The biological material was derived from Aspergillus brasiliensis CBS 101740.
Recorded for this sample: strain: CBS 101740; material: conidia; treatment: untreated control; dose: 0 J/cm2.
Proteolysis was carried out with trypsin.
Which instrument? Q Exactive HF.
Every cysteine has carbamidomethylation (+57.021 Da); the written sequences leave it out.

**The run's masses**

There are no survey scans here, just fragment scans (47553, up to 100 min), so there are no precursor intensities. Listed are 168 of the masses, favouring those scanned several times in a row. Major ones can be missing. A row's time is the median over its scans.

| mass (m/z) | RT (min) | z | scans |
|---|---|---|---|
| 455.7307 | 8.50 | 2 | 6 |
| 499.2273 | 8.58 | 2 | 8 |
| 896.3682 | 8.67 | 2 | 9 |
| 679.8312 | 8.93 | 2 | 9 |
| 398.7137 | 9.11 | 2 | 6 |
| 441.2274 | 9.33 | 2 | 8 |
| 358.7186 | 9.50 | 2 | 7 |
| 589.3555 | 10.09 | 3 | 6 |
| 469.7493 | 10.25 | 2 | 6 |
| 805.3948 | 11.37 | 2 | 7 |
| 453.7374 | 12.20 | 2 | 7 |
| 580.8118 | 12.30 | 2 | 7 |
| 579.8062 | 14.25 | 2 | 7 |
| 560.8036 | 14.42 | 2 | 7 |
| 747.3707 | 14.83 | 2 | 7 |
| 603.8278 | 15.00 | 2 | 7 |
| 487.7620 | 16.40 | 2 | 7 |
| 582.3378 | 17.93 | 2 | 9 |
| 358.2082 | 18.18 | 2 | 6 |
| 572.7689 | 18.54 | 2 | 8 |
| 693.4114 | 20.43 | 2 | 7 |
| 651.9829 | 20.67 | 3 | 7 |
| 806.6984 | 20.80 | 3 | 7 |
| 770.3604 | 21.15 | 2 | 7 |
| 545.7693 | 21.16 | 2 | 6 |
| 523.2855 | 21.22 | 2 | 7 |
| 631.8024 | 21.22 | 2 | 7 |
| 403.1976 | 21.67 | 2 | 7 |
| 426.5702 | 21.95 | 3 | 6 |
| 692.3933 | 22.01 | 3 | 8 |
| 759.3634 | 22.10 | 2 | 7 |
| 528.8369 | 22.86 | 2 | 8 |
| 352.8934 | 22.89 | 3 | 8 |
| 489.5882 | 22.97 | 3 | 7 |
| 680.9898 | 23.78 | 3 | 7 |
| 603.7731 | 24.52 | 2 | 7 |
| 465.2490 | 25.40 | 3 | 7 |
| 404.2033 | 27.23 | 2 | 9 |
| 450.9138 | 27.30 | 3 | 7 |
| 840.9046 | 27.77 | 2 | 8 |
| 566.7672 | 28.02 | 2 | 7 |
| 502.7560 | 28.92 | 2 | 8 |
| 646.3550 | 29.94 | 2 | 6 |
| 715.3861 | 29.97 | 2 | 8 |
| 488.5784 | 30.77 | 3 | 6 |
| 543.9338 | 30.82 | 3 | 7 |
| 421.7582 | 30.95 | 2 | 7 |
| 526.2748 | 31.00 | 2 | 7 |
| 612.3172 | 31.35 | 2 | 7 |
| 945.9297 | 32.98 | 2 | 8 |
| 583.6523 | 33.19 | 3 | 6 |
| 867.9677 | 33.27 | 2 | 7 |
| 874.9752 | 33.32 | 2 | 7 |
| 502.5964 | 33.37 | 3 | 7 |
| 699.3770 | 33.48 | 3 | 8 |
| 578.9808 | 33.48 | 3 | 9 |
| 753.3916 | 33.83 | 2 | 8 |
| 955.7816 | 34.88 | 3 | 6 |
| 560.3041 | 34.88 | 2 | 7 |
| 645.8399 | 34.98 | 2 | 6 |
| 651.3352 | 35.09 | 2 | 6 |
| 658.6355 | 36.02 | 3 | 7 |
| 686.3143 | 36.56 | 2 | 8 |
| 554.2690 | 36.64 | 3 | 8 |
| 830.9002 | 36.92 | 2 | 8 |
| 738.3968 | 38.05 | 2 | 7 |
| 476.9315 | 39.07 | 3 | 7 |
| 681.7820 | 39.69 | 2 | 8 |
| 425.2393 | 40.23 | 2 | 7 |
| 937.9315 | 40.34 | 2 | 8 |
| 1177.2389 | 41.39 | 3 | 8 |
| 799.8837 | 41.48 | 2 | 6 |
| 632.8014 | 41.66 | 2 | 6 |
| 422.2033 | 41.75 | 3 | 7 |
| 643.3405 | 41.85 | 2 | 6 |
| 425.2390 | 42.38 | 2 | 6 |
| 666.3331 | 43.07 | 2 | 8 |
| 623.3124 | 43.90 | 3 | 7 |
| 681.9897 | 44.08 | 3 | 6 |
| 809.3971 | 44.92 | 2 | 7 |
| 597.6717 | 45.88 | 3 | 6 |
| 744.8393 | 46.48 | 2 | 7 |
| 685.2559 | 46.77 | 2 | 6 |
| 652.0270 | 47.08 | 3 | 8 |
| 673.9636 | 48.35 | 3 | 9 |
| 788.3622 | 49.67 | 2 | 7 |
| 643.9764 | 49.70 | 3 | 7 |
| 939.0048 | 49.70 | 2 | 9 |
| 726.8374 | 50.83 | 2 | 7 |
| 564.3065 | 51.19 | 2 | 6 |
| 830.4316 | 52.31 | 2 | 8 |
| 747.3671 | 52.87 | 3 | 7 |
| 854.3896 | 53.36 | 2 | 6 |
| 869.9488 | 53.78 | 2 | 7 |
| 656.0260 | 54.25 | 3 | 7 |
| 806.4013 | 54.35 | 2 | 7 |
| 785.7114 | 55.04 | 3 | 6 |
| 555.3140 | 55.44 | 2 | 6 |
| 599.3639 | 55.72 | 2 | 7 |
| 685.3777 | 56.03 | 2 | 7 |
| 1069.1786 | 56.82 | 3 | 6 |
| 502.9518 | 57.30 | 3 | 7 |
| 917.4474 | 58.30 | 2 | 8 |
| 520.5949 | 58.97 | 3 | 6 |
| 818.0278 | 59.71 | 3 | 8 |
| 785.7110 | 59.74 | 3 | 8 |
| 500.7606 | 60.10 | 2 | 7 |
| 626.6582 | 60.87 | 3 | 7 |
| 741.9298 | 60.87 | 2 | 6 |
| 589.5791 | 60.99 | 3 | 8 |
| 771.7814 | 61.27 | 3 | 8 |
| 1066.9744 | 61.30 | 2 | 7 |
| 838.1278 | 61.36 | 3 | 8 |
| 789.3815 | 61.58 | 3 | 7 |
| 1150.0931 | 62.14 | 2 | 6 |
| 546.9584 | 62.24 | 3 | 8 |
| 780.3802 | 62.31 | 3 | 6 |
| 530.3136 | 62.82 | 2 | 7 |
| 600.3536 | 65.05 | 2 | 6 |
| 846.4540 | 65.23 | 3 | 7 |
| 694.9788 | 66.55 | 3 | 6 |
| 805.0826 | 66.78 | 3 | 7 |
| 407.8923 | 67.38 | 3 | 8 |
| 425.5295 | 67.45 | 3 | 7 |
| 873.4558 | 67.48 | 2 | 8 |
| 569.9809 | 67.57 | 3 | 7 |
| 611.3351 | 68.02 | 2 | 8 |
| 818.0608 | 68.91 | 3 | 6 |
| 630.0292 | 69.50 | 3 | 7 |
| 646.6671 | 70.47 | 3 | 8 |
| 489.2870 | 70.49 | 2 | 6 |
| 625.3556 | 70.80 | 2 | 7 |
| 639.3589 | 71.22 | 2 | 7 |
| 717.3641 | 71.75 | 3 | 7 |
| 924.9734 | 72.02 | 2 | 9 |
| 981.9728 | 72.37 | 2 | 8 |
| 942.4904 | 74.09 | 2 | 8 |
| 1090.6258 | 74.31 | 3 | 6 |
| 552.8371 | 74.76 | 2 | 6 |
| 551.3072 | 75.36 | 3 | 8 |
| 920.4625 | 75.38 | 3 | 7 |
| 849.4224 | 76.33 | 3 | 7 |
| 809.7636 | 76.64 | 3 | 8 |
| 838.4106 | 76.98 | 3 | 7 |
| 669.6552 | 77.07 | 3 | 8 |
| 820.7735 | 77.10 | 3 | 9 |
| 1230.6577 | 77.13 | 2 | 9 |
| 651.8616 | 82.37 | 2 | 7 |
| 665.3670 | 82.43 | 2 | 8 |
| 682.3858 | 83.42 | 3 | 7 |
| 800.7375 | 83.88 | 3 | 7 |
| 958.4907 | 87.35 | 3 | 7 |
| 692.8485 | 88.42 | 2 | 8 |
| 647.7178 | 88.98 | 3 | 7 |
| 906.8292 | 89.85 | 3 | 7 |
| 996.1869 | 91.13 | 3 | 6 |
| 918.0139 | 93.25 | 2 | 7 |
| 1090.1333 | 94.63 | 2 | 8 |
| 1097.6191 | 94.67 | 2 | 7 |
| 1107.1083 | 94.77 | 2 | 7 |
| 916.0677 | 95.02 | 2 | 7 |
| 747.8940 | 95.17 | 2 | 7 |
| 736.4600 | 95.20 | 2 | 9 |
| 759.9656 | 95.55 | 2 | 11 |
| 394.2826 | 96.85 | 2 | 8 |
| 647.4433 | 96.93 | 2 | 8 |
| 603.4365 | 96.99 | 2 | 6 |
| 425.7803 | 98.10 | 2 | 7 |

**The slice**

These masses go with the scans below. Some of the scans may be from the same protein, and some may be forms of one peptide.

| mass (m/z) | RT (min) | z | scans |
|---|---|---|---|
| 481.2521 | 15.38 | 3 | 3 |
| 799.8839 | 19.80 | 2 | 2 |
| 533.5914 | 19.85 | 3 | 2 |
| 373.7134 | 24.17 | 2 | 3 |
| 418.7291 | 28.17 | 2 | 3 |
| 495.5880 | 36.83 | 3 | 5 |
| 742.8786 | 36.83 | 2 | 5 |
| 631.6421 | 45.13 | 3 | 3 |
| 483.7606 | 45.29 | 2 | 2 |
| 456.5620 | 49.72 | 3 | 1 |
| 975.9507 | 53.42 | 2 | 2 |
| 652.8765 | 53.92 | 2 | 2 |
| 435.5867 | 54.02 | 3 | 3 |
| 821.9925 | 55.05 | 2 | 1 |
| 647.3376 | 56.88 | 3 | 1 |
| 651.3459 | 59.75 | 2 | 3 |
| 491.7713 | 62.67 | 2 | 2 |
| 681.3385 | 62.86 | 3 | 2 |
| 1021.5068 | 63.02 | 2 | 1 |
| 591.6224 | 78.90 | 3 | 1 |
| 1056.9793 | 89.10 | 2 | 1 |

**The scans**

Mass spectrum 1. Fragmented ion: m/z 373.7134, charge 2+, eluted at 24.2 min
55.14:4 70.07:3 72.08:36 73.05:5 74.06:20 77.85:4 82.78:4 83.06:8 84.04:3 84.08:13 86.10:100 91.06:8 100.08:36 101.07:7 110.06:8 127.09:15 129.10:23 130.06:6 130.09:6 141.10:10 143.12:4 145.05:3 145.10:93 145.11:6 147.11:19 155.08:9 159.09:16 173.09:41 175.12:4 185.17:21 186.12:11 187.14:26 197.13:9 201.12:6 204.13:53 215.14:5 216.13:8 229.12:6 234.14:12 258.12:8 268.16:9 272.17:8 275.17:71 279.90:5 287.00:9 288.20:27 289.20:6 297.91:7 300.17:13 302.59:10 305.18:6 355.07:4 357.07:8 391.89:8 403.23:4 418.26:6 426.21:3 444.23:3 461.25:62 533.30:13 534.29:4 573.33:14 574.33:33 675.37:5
Best candidate: ATIWAGK (confidence 0.99)
Peak labels: 74.06 is immonium T | 84.08 is immonium K-17 | 86.10 is immonium L/I | 129.10 is y1-18 | 130.09 is y1-17 | 145.10 is a2 | 147.11 is y1 | 155.08 is b2-18 | 159.09 is immonium W | 173.09 is b2 | 186.12 is y2-18 | 187.14 is int TI-28 | 197.13 is int TI-18 | 204.13 is y2 | 215.14 is int TI | 258.12 is int WA | 268.16 is b3-18 | 272.17 is int IW-28 | 275.17 is y3 | 300.17 is int IW | 444.23 is y4-17 | 461.25 is y4 | 574.33 is y5 | 675.37 is y6

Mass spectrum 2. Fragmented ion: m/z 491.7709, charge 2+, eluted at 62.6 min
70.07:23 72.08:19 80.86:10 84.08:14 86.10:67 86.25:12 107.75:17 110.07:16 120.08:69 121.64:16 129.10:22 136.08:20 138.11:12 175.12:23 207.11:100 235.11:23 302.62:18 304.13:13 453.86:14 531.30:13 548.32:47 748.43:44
Best candidate: SFSLPYLR (confidence 0.90)
Peak labels: 70.07 is immonium P | 86.10 is immonium L/I | 120.08 is immonium F | 136.08 is immonium Y | 175.12 is y1 | 207.11 is a2 | 235.11 is b2 | 304.13 is b3-18 | 531.30 is y4-17 | 548.32 is y4 | 748.43 is y6

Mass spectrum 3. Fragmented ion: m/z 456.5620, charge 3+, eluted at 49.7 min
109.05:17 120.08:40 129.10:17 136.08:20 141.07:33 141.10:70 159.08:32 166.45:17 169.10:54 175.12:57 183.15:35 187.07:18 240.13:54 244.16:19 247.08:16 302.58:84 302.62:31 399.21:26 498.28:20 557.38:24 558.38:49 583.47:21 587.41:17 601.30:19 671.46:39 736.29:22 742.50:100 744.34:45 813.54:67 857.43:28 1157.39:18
Best candidate: GEINPLDMVSHR (confidence 0.99)
Peak labels: 159.08 is a2 | 175.12 is y1 | 187.07 is b2 | 399.21 is y3 | 498.28 is y4 | 744.34 is y6 | 857.43 is y7

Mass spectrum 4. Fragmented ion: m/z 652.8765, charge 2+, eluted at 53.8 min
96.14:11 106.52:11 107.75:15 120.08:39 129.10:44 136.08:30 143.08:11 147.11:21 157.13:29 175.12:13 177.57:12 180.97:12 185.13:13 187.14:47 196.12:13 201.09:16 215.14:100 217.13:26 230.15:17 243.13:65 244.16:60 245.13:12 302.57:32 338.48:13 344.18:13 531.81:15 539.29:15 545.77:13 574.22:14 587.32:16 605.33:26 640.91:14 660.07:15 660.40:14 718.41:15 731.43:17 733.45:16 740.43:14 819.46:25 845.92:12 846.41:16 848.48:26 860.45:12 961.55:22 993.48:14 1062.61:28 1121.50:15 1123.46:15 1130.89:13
Best candidate: LETLDFTKLPK (confidence 0.99)
Peak labels: 120.08 is immonium F | 129.10 is y1-18 | 147.11 is y1 | 215.14 is a2 | 243.13 is b2 | 244.16 is y2 | 344.18 is b3 | 531.81 is y9(2+) | 587.32 is y10-18(2+) | 733.45 is y6 | 848.48 is y7 | 1062.61 is y9

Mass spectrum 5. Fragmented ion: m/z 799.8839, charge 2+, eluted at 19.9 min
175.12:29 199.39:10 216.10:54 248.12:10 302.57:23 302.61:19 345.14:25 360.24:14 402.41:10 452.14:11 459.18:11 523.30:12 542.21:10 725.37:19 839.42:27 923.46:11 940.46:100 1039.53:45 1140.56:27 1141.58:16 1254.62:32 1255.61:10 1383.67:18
Best candidate: TNENTVTNAMYGKR (confidence 0.99)
Peak labels: 175.12 is y1 | 216.10 is b2 | 345.14 is b3 | 360.24 is y3 | 459.18 is b4 | 523.30 is y4 | 542.21 is b5-18 | 725.37 is y6 | 839.42 is y7 | 940.46 is y8 | 1039.53 is y9 | 1140.56 is y10 | 1254.62 is y11 | 1383.67 is y12

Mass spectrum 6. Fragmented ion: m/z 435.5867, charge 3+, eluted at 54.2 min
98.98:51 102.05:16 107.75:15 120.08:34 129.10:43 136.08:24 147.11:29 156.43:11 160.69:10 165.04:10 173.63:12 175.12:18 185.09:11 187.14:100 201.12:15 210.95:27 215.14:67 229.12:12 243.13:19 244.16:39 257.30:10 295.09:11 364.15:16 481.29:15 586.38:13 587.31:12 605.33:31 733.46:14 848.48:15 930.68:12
The same neutral mass as scan 4, at another charge and at about the same time. The peaks in common include that scan's b2, y1, y2, y6 and y7.
Best candidate: LETLDFTKLPK (confidence 0.99)
Peak labels: 102.05 is immonium E | 120.08 is immonium F | 129.10 is y1-18 | 147.11 is y1 | 215.14 is a2 | 243.13 is b2 | 244.16 is y2 | 481.29 is y8(2+) | 733.46 is y6 | 848.48 is y7

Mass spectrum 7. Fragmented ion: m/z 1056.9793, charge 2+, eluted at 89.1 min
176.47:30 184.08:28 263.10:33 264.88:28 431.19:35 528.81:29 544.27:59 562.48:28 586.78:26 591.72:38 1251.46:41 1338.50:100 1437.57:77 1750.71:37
Best candidate: DFVSLIVSWDESEGDEER selected as M+1 (confidence 0.60); alternatively anything else (confidence 0.40)
Peak labels: 263.10 is b2 | 431.19 is b4-18 | 544.27 is b5-18 | 1251.46 is y10 | 1338.50 is y11 | 1437.57 is y12

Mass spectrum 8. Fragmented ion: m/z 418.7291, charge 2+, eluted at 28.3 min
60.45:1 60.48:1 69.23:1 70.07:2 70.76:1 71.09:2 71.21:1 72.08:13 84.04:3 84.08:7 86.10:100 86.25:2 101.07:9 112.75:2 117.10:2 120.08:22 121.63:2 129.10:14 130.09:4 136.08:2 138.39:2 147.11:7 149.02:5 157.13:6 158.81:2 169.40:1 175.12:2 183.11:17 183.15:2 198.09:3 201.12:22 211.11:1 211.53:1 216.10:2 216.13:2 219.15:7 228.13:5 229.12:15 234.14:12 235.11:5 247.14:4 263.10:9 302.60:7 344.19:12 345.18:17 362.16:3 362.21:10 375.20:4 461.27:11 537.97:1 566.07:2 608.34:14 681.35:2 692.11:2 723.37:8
Best candidate: LDFVQSK (confidence 0.99)
Peak labels: 72.08 is immonium V | 84.04 is immonium Q-17 | 84.08 is immonium K-17 | 86.10 is immonium L/I | 101.07 is immonium Q | 120.08 is immonium F | 129.10 is y1-18 | 130.09 is y1-17 | 147.11 is y1 | 198.09 is int QS-18 | 201.12 is a2 | 211.11 is b2-18 | 216.10 is int QS | 216.13 is y2-18 | 219.15 is int FV-28 | 228.13 is int VQ | 229.12 is b2 | 234.14 is y2 | 235.11 is int DF-28 | 247.14 is int FV | 263.10 is int DF | 344.19 is y3-18 | 345.18 is y3-17 | 362.21 is y3 | 375.20 is int FVQ | 461.27 is y4 | 608.34 is y5 | 723.37 is y6

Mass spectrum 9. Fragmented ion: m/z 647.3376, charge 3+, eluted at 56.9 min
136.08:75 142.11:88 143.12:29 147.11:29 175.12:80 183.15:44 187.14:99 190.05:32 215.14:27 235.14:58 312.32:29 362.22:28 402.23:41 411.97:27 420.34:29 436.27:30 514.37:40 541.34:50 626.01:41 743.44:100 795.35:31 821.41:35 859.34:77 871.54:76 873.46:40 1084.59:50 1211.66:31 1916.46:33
Best candidate: [Acetyl]-M[Oxidation]QHQFEPLKNDLLLR (confidence 0.90)
Peak labels: 175.12 is y1 | 190.05 is b1 | 436.27 is y7(2+) | 514.37 is y4 | 541.34 is y9(2+) | 626.01 is precursor-64(3+) | 743.44 is y6 | 859.34 is b6 | 871.54 is y7

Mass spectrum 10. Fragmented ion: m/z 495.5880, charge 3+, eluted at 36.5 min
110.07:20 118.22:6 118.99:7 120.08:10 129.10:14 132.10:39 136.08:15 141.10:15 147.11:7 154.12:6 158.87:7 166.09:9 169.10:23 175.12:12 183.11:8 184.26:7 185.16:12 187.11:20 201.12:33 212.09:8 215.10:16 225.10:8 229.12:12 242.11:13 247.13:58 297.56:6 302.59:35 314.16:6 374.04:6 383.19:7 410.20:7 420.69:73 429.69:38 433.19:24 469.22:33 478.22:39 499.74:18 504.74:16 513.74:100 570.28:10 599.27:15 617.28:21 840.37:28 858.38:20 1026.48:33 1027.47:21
Best candidate: HSAHPSPGSPALVDL (confidence 0.99)
Peak labels: 110.07 is immonium H | 132.10 is y1 | 141.10 is int PA-28 | 169.10 is int PA | 187.11 is int VD-28 | 215.10 is int VD | 225.10 is b2 | 229.12 is y2-18 | 242.11 is int SPG | 247.13 is y2 | 410.20 is int PGSPA | 420.69 is b9-18(2+) | 429.69 is b9(2+) | 433.19 is b4 | 469.22 is b10-18(2+) | 478.22 is b10(2+) | 504.74 is b11-18(2+) | 513.74 is b11(2+) | 570.28 is b12(2+) | 599.27 is b6-18 | 617.28 is b6 | 840.37 is b9-18 | 858.38 is b9 | 1026.48 is b11

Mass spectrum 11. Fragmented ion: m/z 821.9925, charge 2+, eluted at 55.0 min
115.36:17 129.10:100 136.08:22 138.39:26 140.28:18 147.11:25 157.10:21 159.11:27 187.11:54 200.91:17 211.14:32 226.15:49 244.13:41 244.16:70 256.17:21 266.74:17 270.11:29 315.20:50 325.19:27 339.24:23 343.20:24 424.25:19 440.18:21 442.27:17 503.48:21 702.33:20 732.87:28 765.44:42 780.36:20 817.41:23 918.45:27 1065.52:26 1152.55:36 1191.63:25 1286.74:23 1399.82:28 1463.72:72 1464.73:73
Best candidate: IPKLETLDFTKLPK (confidence 0.90)
Peak labels: 129.10 is y1-18 | 147.11 is y1 | 211.14 is b2 | 226.15 is y2-18 | 244.16 is y2 | 339.24 is b3 | 765.44 is y13(2+) | 1286.74 is b11 | 1399.82 is b12
Probably mixed in: SVGVVVGPDSTPTLSFTSGSEGRPK, charge 3, m/z 821.09; its peaks: 187.11 is b2 | 244.13 is b3 | 343.20 is b4 | 817.41 is y8 | 1065.52 is y10 | 1152.55 is y11

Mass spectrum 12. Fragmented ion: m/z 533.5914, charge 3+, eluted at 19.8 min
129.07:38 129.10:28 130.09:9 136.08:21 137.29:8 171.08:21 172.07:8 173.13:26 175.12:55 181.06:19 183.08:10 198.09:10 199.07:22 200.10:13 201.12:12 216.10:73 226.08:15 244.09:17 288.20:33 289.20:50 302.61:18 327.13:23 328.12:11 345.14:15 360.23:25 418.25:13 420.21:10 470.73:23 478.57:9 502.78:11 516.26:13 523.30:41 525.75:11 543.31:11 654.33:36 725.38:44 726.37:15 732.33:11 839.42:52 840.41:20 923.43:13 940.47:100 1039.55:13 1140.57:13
The same neutral mass as scan 5, in a different charge state and at about the same time. Shared peaks include scan 5's y1, y3, y4, y6, y7, y8, y9 and y10.
Best candidate: TNENTVTNAMYGKR (confidence 0.99)
Peak labels: 136.08 is immonium Y | 173.13 is int TV-28 | 175.12 is y1 | 198.09 is b2-18 | 199.07 is b2-17 | 201.12 is int TV | 216.10 is b2 | 226.08 is int NE-18 | 244.09 is int NE | 327.13 is b3-18 | 328.12 is b3-17 | 345.14 is b3 | 360.23 is y3 | 420.21 is y7(2+) | 470.73 is y8(2+) | 523.30 is y4 | 654.33 is y5 | 725.38 is y6 | 839.42 is y7 | 923.43 is y8-17 | 940.47 is y8 | 1039.55 is y9 | 1140.57 is y10

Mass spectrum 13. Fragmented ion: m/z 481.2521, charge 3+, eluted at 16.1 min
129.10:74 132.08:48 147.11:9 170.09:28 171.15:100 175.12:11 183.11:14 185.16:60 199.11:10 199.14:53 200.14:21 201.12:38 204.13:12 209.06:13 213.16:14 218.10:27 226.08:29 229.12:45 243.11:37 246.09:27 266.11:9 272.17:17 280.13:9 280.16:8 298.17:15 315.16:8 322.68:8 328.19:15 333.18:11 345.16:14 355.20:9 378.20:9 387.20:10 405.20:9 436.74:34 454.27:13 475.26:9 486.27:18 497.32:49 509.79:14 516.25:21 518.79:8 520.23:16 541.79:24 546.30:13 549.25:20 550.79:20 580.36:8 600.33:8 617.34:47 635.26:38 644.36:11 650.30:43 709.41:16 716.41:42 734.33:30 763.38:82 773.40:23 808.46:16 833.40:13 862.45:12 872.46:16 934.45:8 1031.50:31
Best candidate: NQVEVVEM[Oxidation]PKPR (confidence 0.99)
Peak labels: 175.12 is y1 | 226.08 is b2-17 | 243.11 is b2 | 272.17 is y2 | 322.68 is y5(2+) | 328.19 is int VEV | 355.20 is y6-64(2+) | 378.20 is y6-18(2+) | 387.20 is y6(2+) | 436.74 is y7(2+) | 454.27 is y8-64(2+) | 486.27 is y8(2+) | 497.32 is y4 | 518.79 is y9-64(2+) | 541.79 is y9-18(2+) | 550.79 is y9(2+) | 600.33 is y10(2+) | 644.36 is y5 | 773.40 is y6 | 808.46 is y7-64 | 872.46 is y7
Probably mixed in: LVAKPTVVDDNGSK, charge 3, m/z 481.60; its peaks: 147.11 is y1 | 213.16 is b2 | 520.23 is y5 | 635.26 is y6 | 734.33 is y7 | 833.40 is y8 | 934.45 is y9 | 1031.50 is y10

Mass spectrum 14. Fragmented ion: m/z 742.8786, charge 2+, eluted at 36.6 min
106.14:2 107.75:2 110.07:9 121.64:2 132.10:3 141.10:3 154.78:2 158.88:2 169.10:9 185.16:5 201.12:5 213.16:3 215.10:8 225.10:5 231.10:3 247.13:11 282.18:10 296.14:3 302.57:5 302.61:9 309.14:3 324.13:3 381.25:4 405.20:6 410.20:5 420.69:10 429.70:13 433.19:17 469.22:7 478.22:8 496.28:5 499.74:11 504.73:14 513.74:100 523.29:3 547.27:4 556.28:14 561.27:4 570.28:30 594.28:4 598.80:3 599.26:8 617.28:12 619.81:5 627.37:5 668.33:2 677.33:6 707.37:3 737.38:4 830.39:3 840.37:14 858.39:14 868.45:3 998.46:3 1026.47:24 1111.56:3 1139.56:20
The same neutral mass as scan 10, in a different charge state and at about the same time. The peaks in common include scan 10's b9, b9(2+), b10(2+), b11, b11(2+), b12(2+), y1 and y2.
Best candidate: HSAHPSPGSPALVDL (confidence 0.99)
Peak labels: 110.07 is immonium H | 132.10 is y1 | 141.10 is int PA-28 | 169.10 is int PA | 185.16 is int LV-28 | 213.16 is int LV | 215.10 is int VD | 225.10 is b2 | 247.13 is y2 | 282.18 is int PAL | 296.14 is b3 | 381.25 is int PALV | 405.20 is a4 | 420.69 is b9-18(2+) | 429.70 is b9(2+) | 433.19 is b4 | 469.22 is b10-18(2+) | 478.22 is b10(2+) | 496.28 is int PALVD | 504.73 is b11-18(2+) | 513.74 is b11(2+) | 523.29 is int PGSPAL | 561.27 is b12-18(2+) | 570.28 is b12(2+) | 599.26 is b6-18 | 617.28 is b6 | 619.81 is b13(2+) | 627.37 is y6 | 668.33 is b14-18(2+) | 677.33 is b14(2+) | 830.39 is a9 | 840.37 is b9-18 | 858.39 is b9 | 1026.47 is b11 | 1111.56 is a12 | 1139.56 is b12

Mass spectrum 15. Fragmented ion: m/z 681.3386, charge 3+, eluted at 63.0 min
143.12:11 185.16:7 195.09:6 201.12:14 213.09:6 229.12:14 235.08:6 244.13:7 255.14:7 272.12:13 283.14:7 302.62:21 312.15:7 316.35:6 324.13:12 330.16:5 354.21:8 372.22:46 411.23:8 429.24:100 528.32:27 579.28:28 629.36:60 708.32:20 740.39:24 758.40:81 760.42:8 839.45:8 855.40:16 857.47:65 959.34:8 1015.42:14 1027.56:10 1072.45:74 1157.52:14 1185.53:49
Best candidate: GDVLGHEFCGIVETVGPGAK (confidence 0.99)
Peak labels: 195.09 is int GH | 201.12 is y2-17 | 229.12 is int VE | 244.13 is a3 | 272.12 is b3 | 283.14 is int GPGA | 312.15 is int VET-18 | 324.13 is int GHE | 330.16 is int VET | 354.21 is y4-18 | 372.22 is y4 | 429.24 is y5 | 528.32 is y6 | 579.28 is b6 | 629.36 is y7 | 708.32 is b7 | 740.39 is y8-18 | 758.40 is y8 | 839.45 is y9-18 | 855.40 is b8 | 857.47 is y9 | 1015.42 is b9 | 1027.56 is y11 | 1072.45 is b10 | 1185.53 is b11

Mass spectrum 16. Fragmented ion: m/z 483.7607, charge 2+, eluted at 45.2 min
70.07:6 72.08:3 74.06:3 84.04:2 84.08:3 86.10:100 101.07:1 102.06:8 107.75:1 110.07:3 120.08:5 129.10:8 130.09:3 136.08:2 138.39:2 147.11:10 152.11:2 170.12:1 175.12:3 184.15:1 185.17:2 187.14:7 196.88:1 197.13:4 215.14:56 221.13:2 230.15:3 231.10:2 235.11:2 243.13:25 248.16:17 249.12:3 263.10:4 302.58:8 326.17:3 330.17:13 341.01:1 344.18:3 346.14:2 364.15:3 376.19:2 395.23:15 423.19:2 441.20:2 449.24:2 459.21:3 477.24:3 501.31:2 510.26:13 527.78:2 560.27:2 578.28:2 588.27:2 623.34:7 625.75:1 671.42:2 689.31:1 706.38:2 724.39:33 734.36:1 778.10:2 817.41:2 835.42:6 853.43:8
Against scan 6, this peptide measures about 338.23 Da lighter. The peaks in common include scan 6's b2 and y1. Moved by the same mass: scan 6's y6 to 395.23 (y3 here), y7 to 510.26 (y4 here).
Best candidate: LETLDFTK (confidence 0.99)
Peak labels: 74.06 is immonium T | 84.04 is immonium E-18 | 84.08 is immonium K-17 | 86.10 is immonium L/I | 102.06 is immonium E | 120.08 is immonium F | 129.10 is y1-18 | 130.09 is y1-17 | 147.11 is y1 | 215.14 is a2 | 221.13 is int FT-28 | 230.15 is y2-18 | 231.10 is int ET | 235.11 is int DF-28 | 243.13 is b2 | 248.16 is y2 | 249.12 is int FT | 263.10 is int DF | 326.17 is b3-18 | 330.17 is int TLD | 344.18 is b3 | 346.14 is int DFT-18 | 364.15 is int DFT | 376.19 is int LDF | 395.23 is y3 | 477.24 is int TLDF | 510.26 is y4 | 623.34 is y5 | 706.38 is y6-18 | 724.39 is y6 | 835.42 is y7-18 | 853.43 is y7

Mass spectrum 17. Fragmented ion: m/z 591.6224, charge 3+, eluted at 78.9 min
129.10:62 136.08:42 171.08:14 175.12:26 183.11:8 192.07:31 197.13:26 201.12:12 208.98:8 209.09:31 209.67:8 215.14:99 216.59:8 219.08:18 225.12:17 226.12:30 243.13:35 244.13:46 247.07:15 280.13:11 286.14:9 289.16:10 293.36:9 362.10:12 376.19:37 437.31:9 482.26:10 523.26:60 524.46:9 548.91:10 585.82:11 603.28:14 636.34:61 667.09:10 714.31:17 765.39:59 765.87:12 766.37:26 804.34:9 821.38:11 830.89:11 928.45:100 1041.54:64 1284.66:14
Best candidate: LEDMDKLYELFSNR (confidence 0.99)
Peak labels: 136.08 is immonium Y | 175.12 is y1 | 215.14 is a2 | 219.08 is int DM-28 | 225.12 is b2-18 | 243.13 is b2 | 244.13 is int DK | 247.07 is int DM | 289.16 is y2 | 362.10 is int DMD | 376.19 is y3 | 523.26 is y4 | 636.34 is y5 | 714.31 is b6-18 | 765.39 is y6 | 765.87 is y12(2+) | 821.38 is y13-18(2+) | 928.45 is y7 | 1041.54 is y8 | 1284.66 is y10

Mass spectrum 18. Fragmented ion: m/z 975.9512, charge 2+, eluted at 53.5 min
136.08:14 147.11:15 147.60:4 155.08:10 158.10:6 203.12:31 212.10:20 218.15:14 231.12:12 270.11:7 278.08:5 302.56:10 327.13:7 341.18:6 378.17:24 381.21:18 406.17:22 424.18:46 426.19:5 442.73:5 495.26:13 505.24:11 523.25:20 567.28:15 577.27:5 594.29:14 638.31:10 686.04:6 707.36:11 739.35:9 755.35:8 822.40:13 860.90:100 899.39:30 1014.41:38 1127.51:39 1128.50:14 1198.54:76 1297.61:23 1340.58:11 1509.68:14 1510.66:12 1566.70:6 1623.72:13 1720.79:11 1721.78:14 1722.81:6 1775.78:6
Best candidate: MVPGGPDVALDCTAGEYAK (confidence 0.99)
Peak labels: 136.08 is immonium Y | 147.11 is y1 | 155.08 is int PG | 203.12 is a2 | 212.10 is int PGG | 218.15 is y2 | 231.12 is b2 | 270.11 is int GPD | 327.13 is int GGPD | 381.21 is y3 | 424.18 is int PGGPD | 523.25 is int PGGPDV | 567.28 is y5 | 638.31 is y6 | 739.35 is y7 | 755.35 is y14(2+) | 860.90 is y17(2+) | 899.39 is y8 | 1014.41 is y9 | 1127.51 is y10 | 1198.54 is y11 | 1297.61 is y12 | 1509.68 is y14 | 1566.70 is y15 | 1623.72 is y16 | 1720.79 is y17 | 1721.78 is y17 13C

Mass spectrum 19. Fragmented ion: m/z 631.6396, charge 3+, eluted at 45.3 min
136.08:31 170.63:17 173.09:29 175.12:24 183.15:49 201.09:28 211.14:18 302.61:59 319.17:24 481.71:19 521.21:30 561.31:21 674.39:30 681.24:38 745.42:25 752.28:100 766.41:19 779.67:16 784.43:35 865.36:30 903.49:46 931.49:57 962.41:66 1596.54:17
Best candidate: VGDRVVASFPIACGECR (confidence 0.90)
Peak labels: 175.12 is y1 | 183.15 is int PI-28 | 211.14 is int PI | 481.71 is y8(2+) | 521.21 is y4 | 681.24 is y5 | 752.28 is y6 | 766.41 is b8-18 | 784.43 is b8 | 865.36 is y7 | 931.49 is b9 | 962.41 is y8

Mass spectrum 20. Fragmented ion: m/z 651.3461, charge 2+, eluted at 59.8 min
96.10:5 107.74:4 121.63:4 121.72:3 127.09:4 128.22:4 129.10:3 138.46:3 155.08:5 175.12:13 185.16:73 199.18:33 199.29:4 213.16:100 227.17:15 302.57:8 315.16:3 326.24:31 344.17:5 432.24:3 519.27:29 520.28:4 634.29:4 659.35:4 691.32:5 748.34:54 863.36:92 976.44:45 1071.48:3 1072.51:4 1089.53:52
Best candidate: VILIDGGDSAWR (confidence 0.99)
Peak labels: 175.12 is y1 | 185.16 is a2 | 199.18 is int IL-28 | 213.16 is b2 | 227.17 is int IL | 326.24 is b3 | 344.17 is y2-17 | 432.24 is y3 | 519.27 is y4 | 634.29 is y5 | 691.32 is y6 | 748.34 is y7 | 863.36 is y8 | 976.44 is y9 | 1072.51 is y10-17 | 1089.53 is y10

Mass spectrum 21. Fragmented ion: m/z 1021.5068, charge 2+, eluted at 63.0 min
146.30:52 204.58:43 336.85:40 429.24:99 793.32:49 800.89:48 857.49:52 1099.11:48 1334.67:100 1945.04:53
Best candidate: GDVLGHEFCGIVETVGPGAK (confidence 0.60); alternatively anything else (confidence 0.40)
Peak labels: 429.24 is y5 | 800.89 is y15(2+) | 1334.67 is y13

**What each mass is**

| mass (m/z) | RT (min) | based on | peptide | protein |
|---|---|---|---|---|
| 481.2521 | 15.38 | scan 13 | NQVEVVEM[Oxidation]PKPR | Alcohol dehydrogenase-like N-terminal domain-containing protein (A0A1L9UCB3) |
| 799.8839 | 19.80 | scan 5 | TNENTVTNAMYGKR | Alcohol dehydrogenase-like N-terminal domain-containing protein (A0A1L9UCB3) |
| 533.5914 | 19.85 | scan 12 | TNENTVTNAMYGKR | Alcohol dehydrogenase-like N-terminal domain-containing protein (A0A1L9UCB3) |
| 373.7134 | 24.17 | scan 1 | ATIWAGK | Alcohol dehydrogenase-like N-terminal domain-containing protein (A0A1L9UCB3) |
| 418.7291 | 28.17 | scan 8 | LDFVQSK | Alcohol dehydrogenase-like N-terminal domain-containing protein (A0A1L9UCB3) |
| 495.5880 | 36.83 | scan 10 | HSAHPSPGSPALVDL | Alcohol dehydrogenase-like N-terminal domain-containing protein (A0A1L9UCB3) |
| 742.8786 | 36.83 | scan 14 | HSAHPSPGSPALVDL | Alcohol dehydrogenase-like N-terminal domain-containing protein (A0A1L9UCB3) |
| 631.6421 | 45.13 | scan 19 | VGDRVVASFPIACGECR | Alcohol dehydrogenase-like N-terminal domain-containing protein (A0A1L9UCB3) |
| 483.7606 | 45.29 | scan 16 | LETLDFTK | Alcohol dehydrogenase-like N-terminal domain-containing protein (A0A1L9UCB3) |
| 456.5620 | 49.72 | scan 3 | GEINPLDMVSHR | Alcohol dehydrogenase-like N-terminal domain-containing protein (A0A1L9UCB3) |
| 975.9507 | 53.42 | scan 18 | MVPGGPDVALDCTAGEYAK | Alcohol dehydrogenase-like N-terminal domain-containing protein (A0A1L9UCB3) |
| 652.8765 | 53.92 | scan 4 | LETLDFTKLPK | Alcohol dehydrogenase-like N-terminal domain-containing protein (A0A1L9UCB3) |
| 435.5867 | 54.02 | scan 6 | LETLDFTKLPK | Alcohol dehydrogenase-like N-terminal domain-containing protein (A0A1L9UCB3) |
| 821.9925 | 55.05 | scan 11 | IPKLETLDFTKLPK | Alcohol dehydrogenase-like N-terminal domain-containing protein (A0A1L9UCB3) |
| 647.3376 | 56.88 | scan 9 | [Acetyl]-M[Oxidation]QHQFEPLKNDLLLR | Uroporphyrinogen decarboxylase (A0A1L9UTG8) |
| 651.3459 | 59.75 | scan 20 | VILIDGGDSAWR | Alcohol dehydrogenase-like N-terminal domain-containing protein (A0A1L9UCB3) |
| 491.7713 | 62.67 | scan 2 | SFSLPYLR | Uroporphyrinogen decarboxylase (A0A1L9UTG8) |
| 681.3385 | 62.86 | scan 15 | GDVLGHEFCGIVETVGPGAK | Alcohol dehydrogenase-like N-terminal domain-containing protein (A0A1L9UCB3) |
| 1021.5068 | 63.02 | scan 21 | GDVLGHEFCGIVETVGPGAK (uncertain) | Alcohol dehydrogenase-like N-terminal domain-containing protein (A0A1L9UCB3), if the peptide is right |
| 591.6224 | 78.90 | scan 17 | LEDMDKLYELFSNR | Alcohol dehydrogenase-like N-terminal domain-containing protein (A0A1L9UCB3) |
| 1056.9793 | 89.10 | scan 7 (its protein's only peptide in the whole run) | DFVSLIVSWDESEGDEER selected as M+1 (uncertain) | START domain-containing protein (A0A1L9UFS2), if the peptide is right (rests on one peptide) |

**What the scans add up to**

- Scans 1, 3, 4, 5, 6, 8, 10, 11, 12, 13, 14, 15, 16, 17, 18, 19 and 20: 14 peptides of Alcohol dehydrogenase-like N-terminal domain-containing protein (ASPBRDRAFT_45633, A0A1L9UCB3). These scans cover residues 43-61, 95-114, 118-134, 147-160, 252-284, 295-313, 393-404, 407-420 and 433-447 of its 447 residues. Scan 21 may belong here too.
- Scans 2 and 9: 2 peptides of Uroporphyrinogen decarboxylase (ASPBRDRAFT_172619, A0A1L9UTG8). These scans cover residues 1-15 and 230-237 of its 363 residues.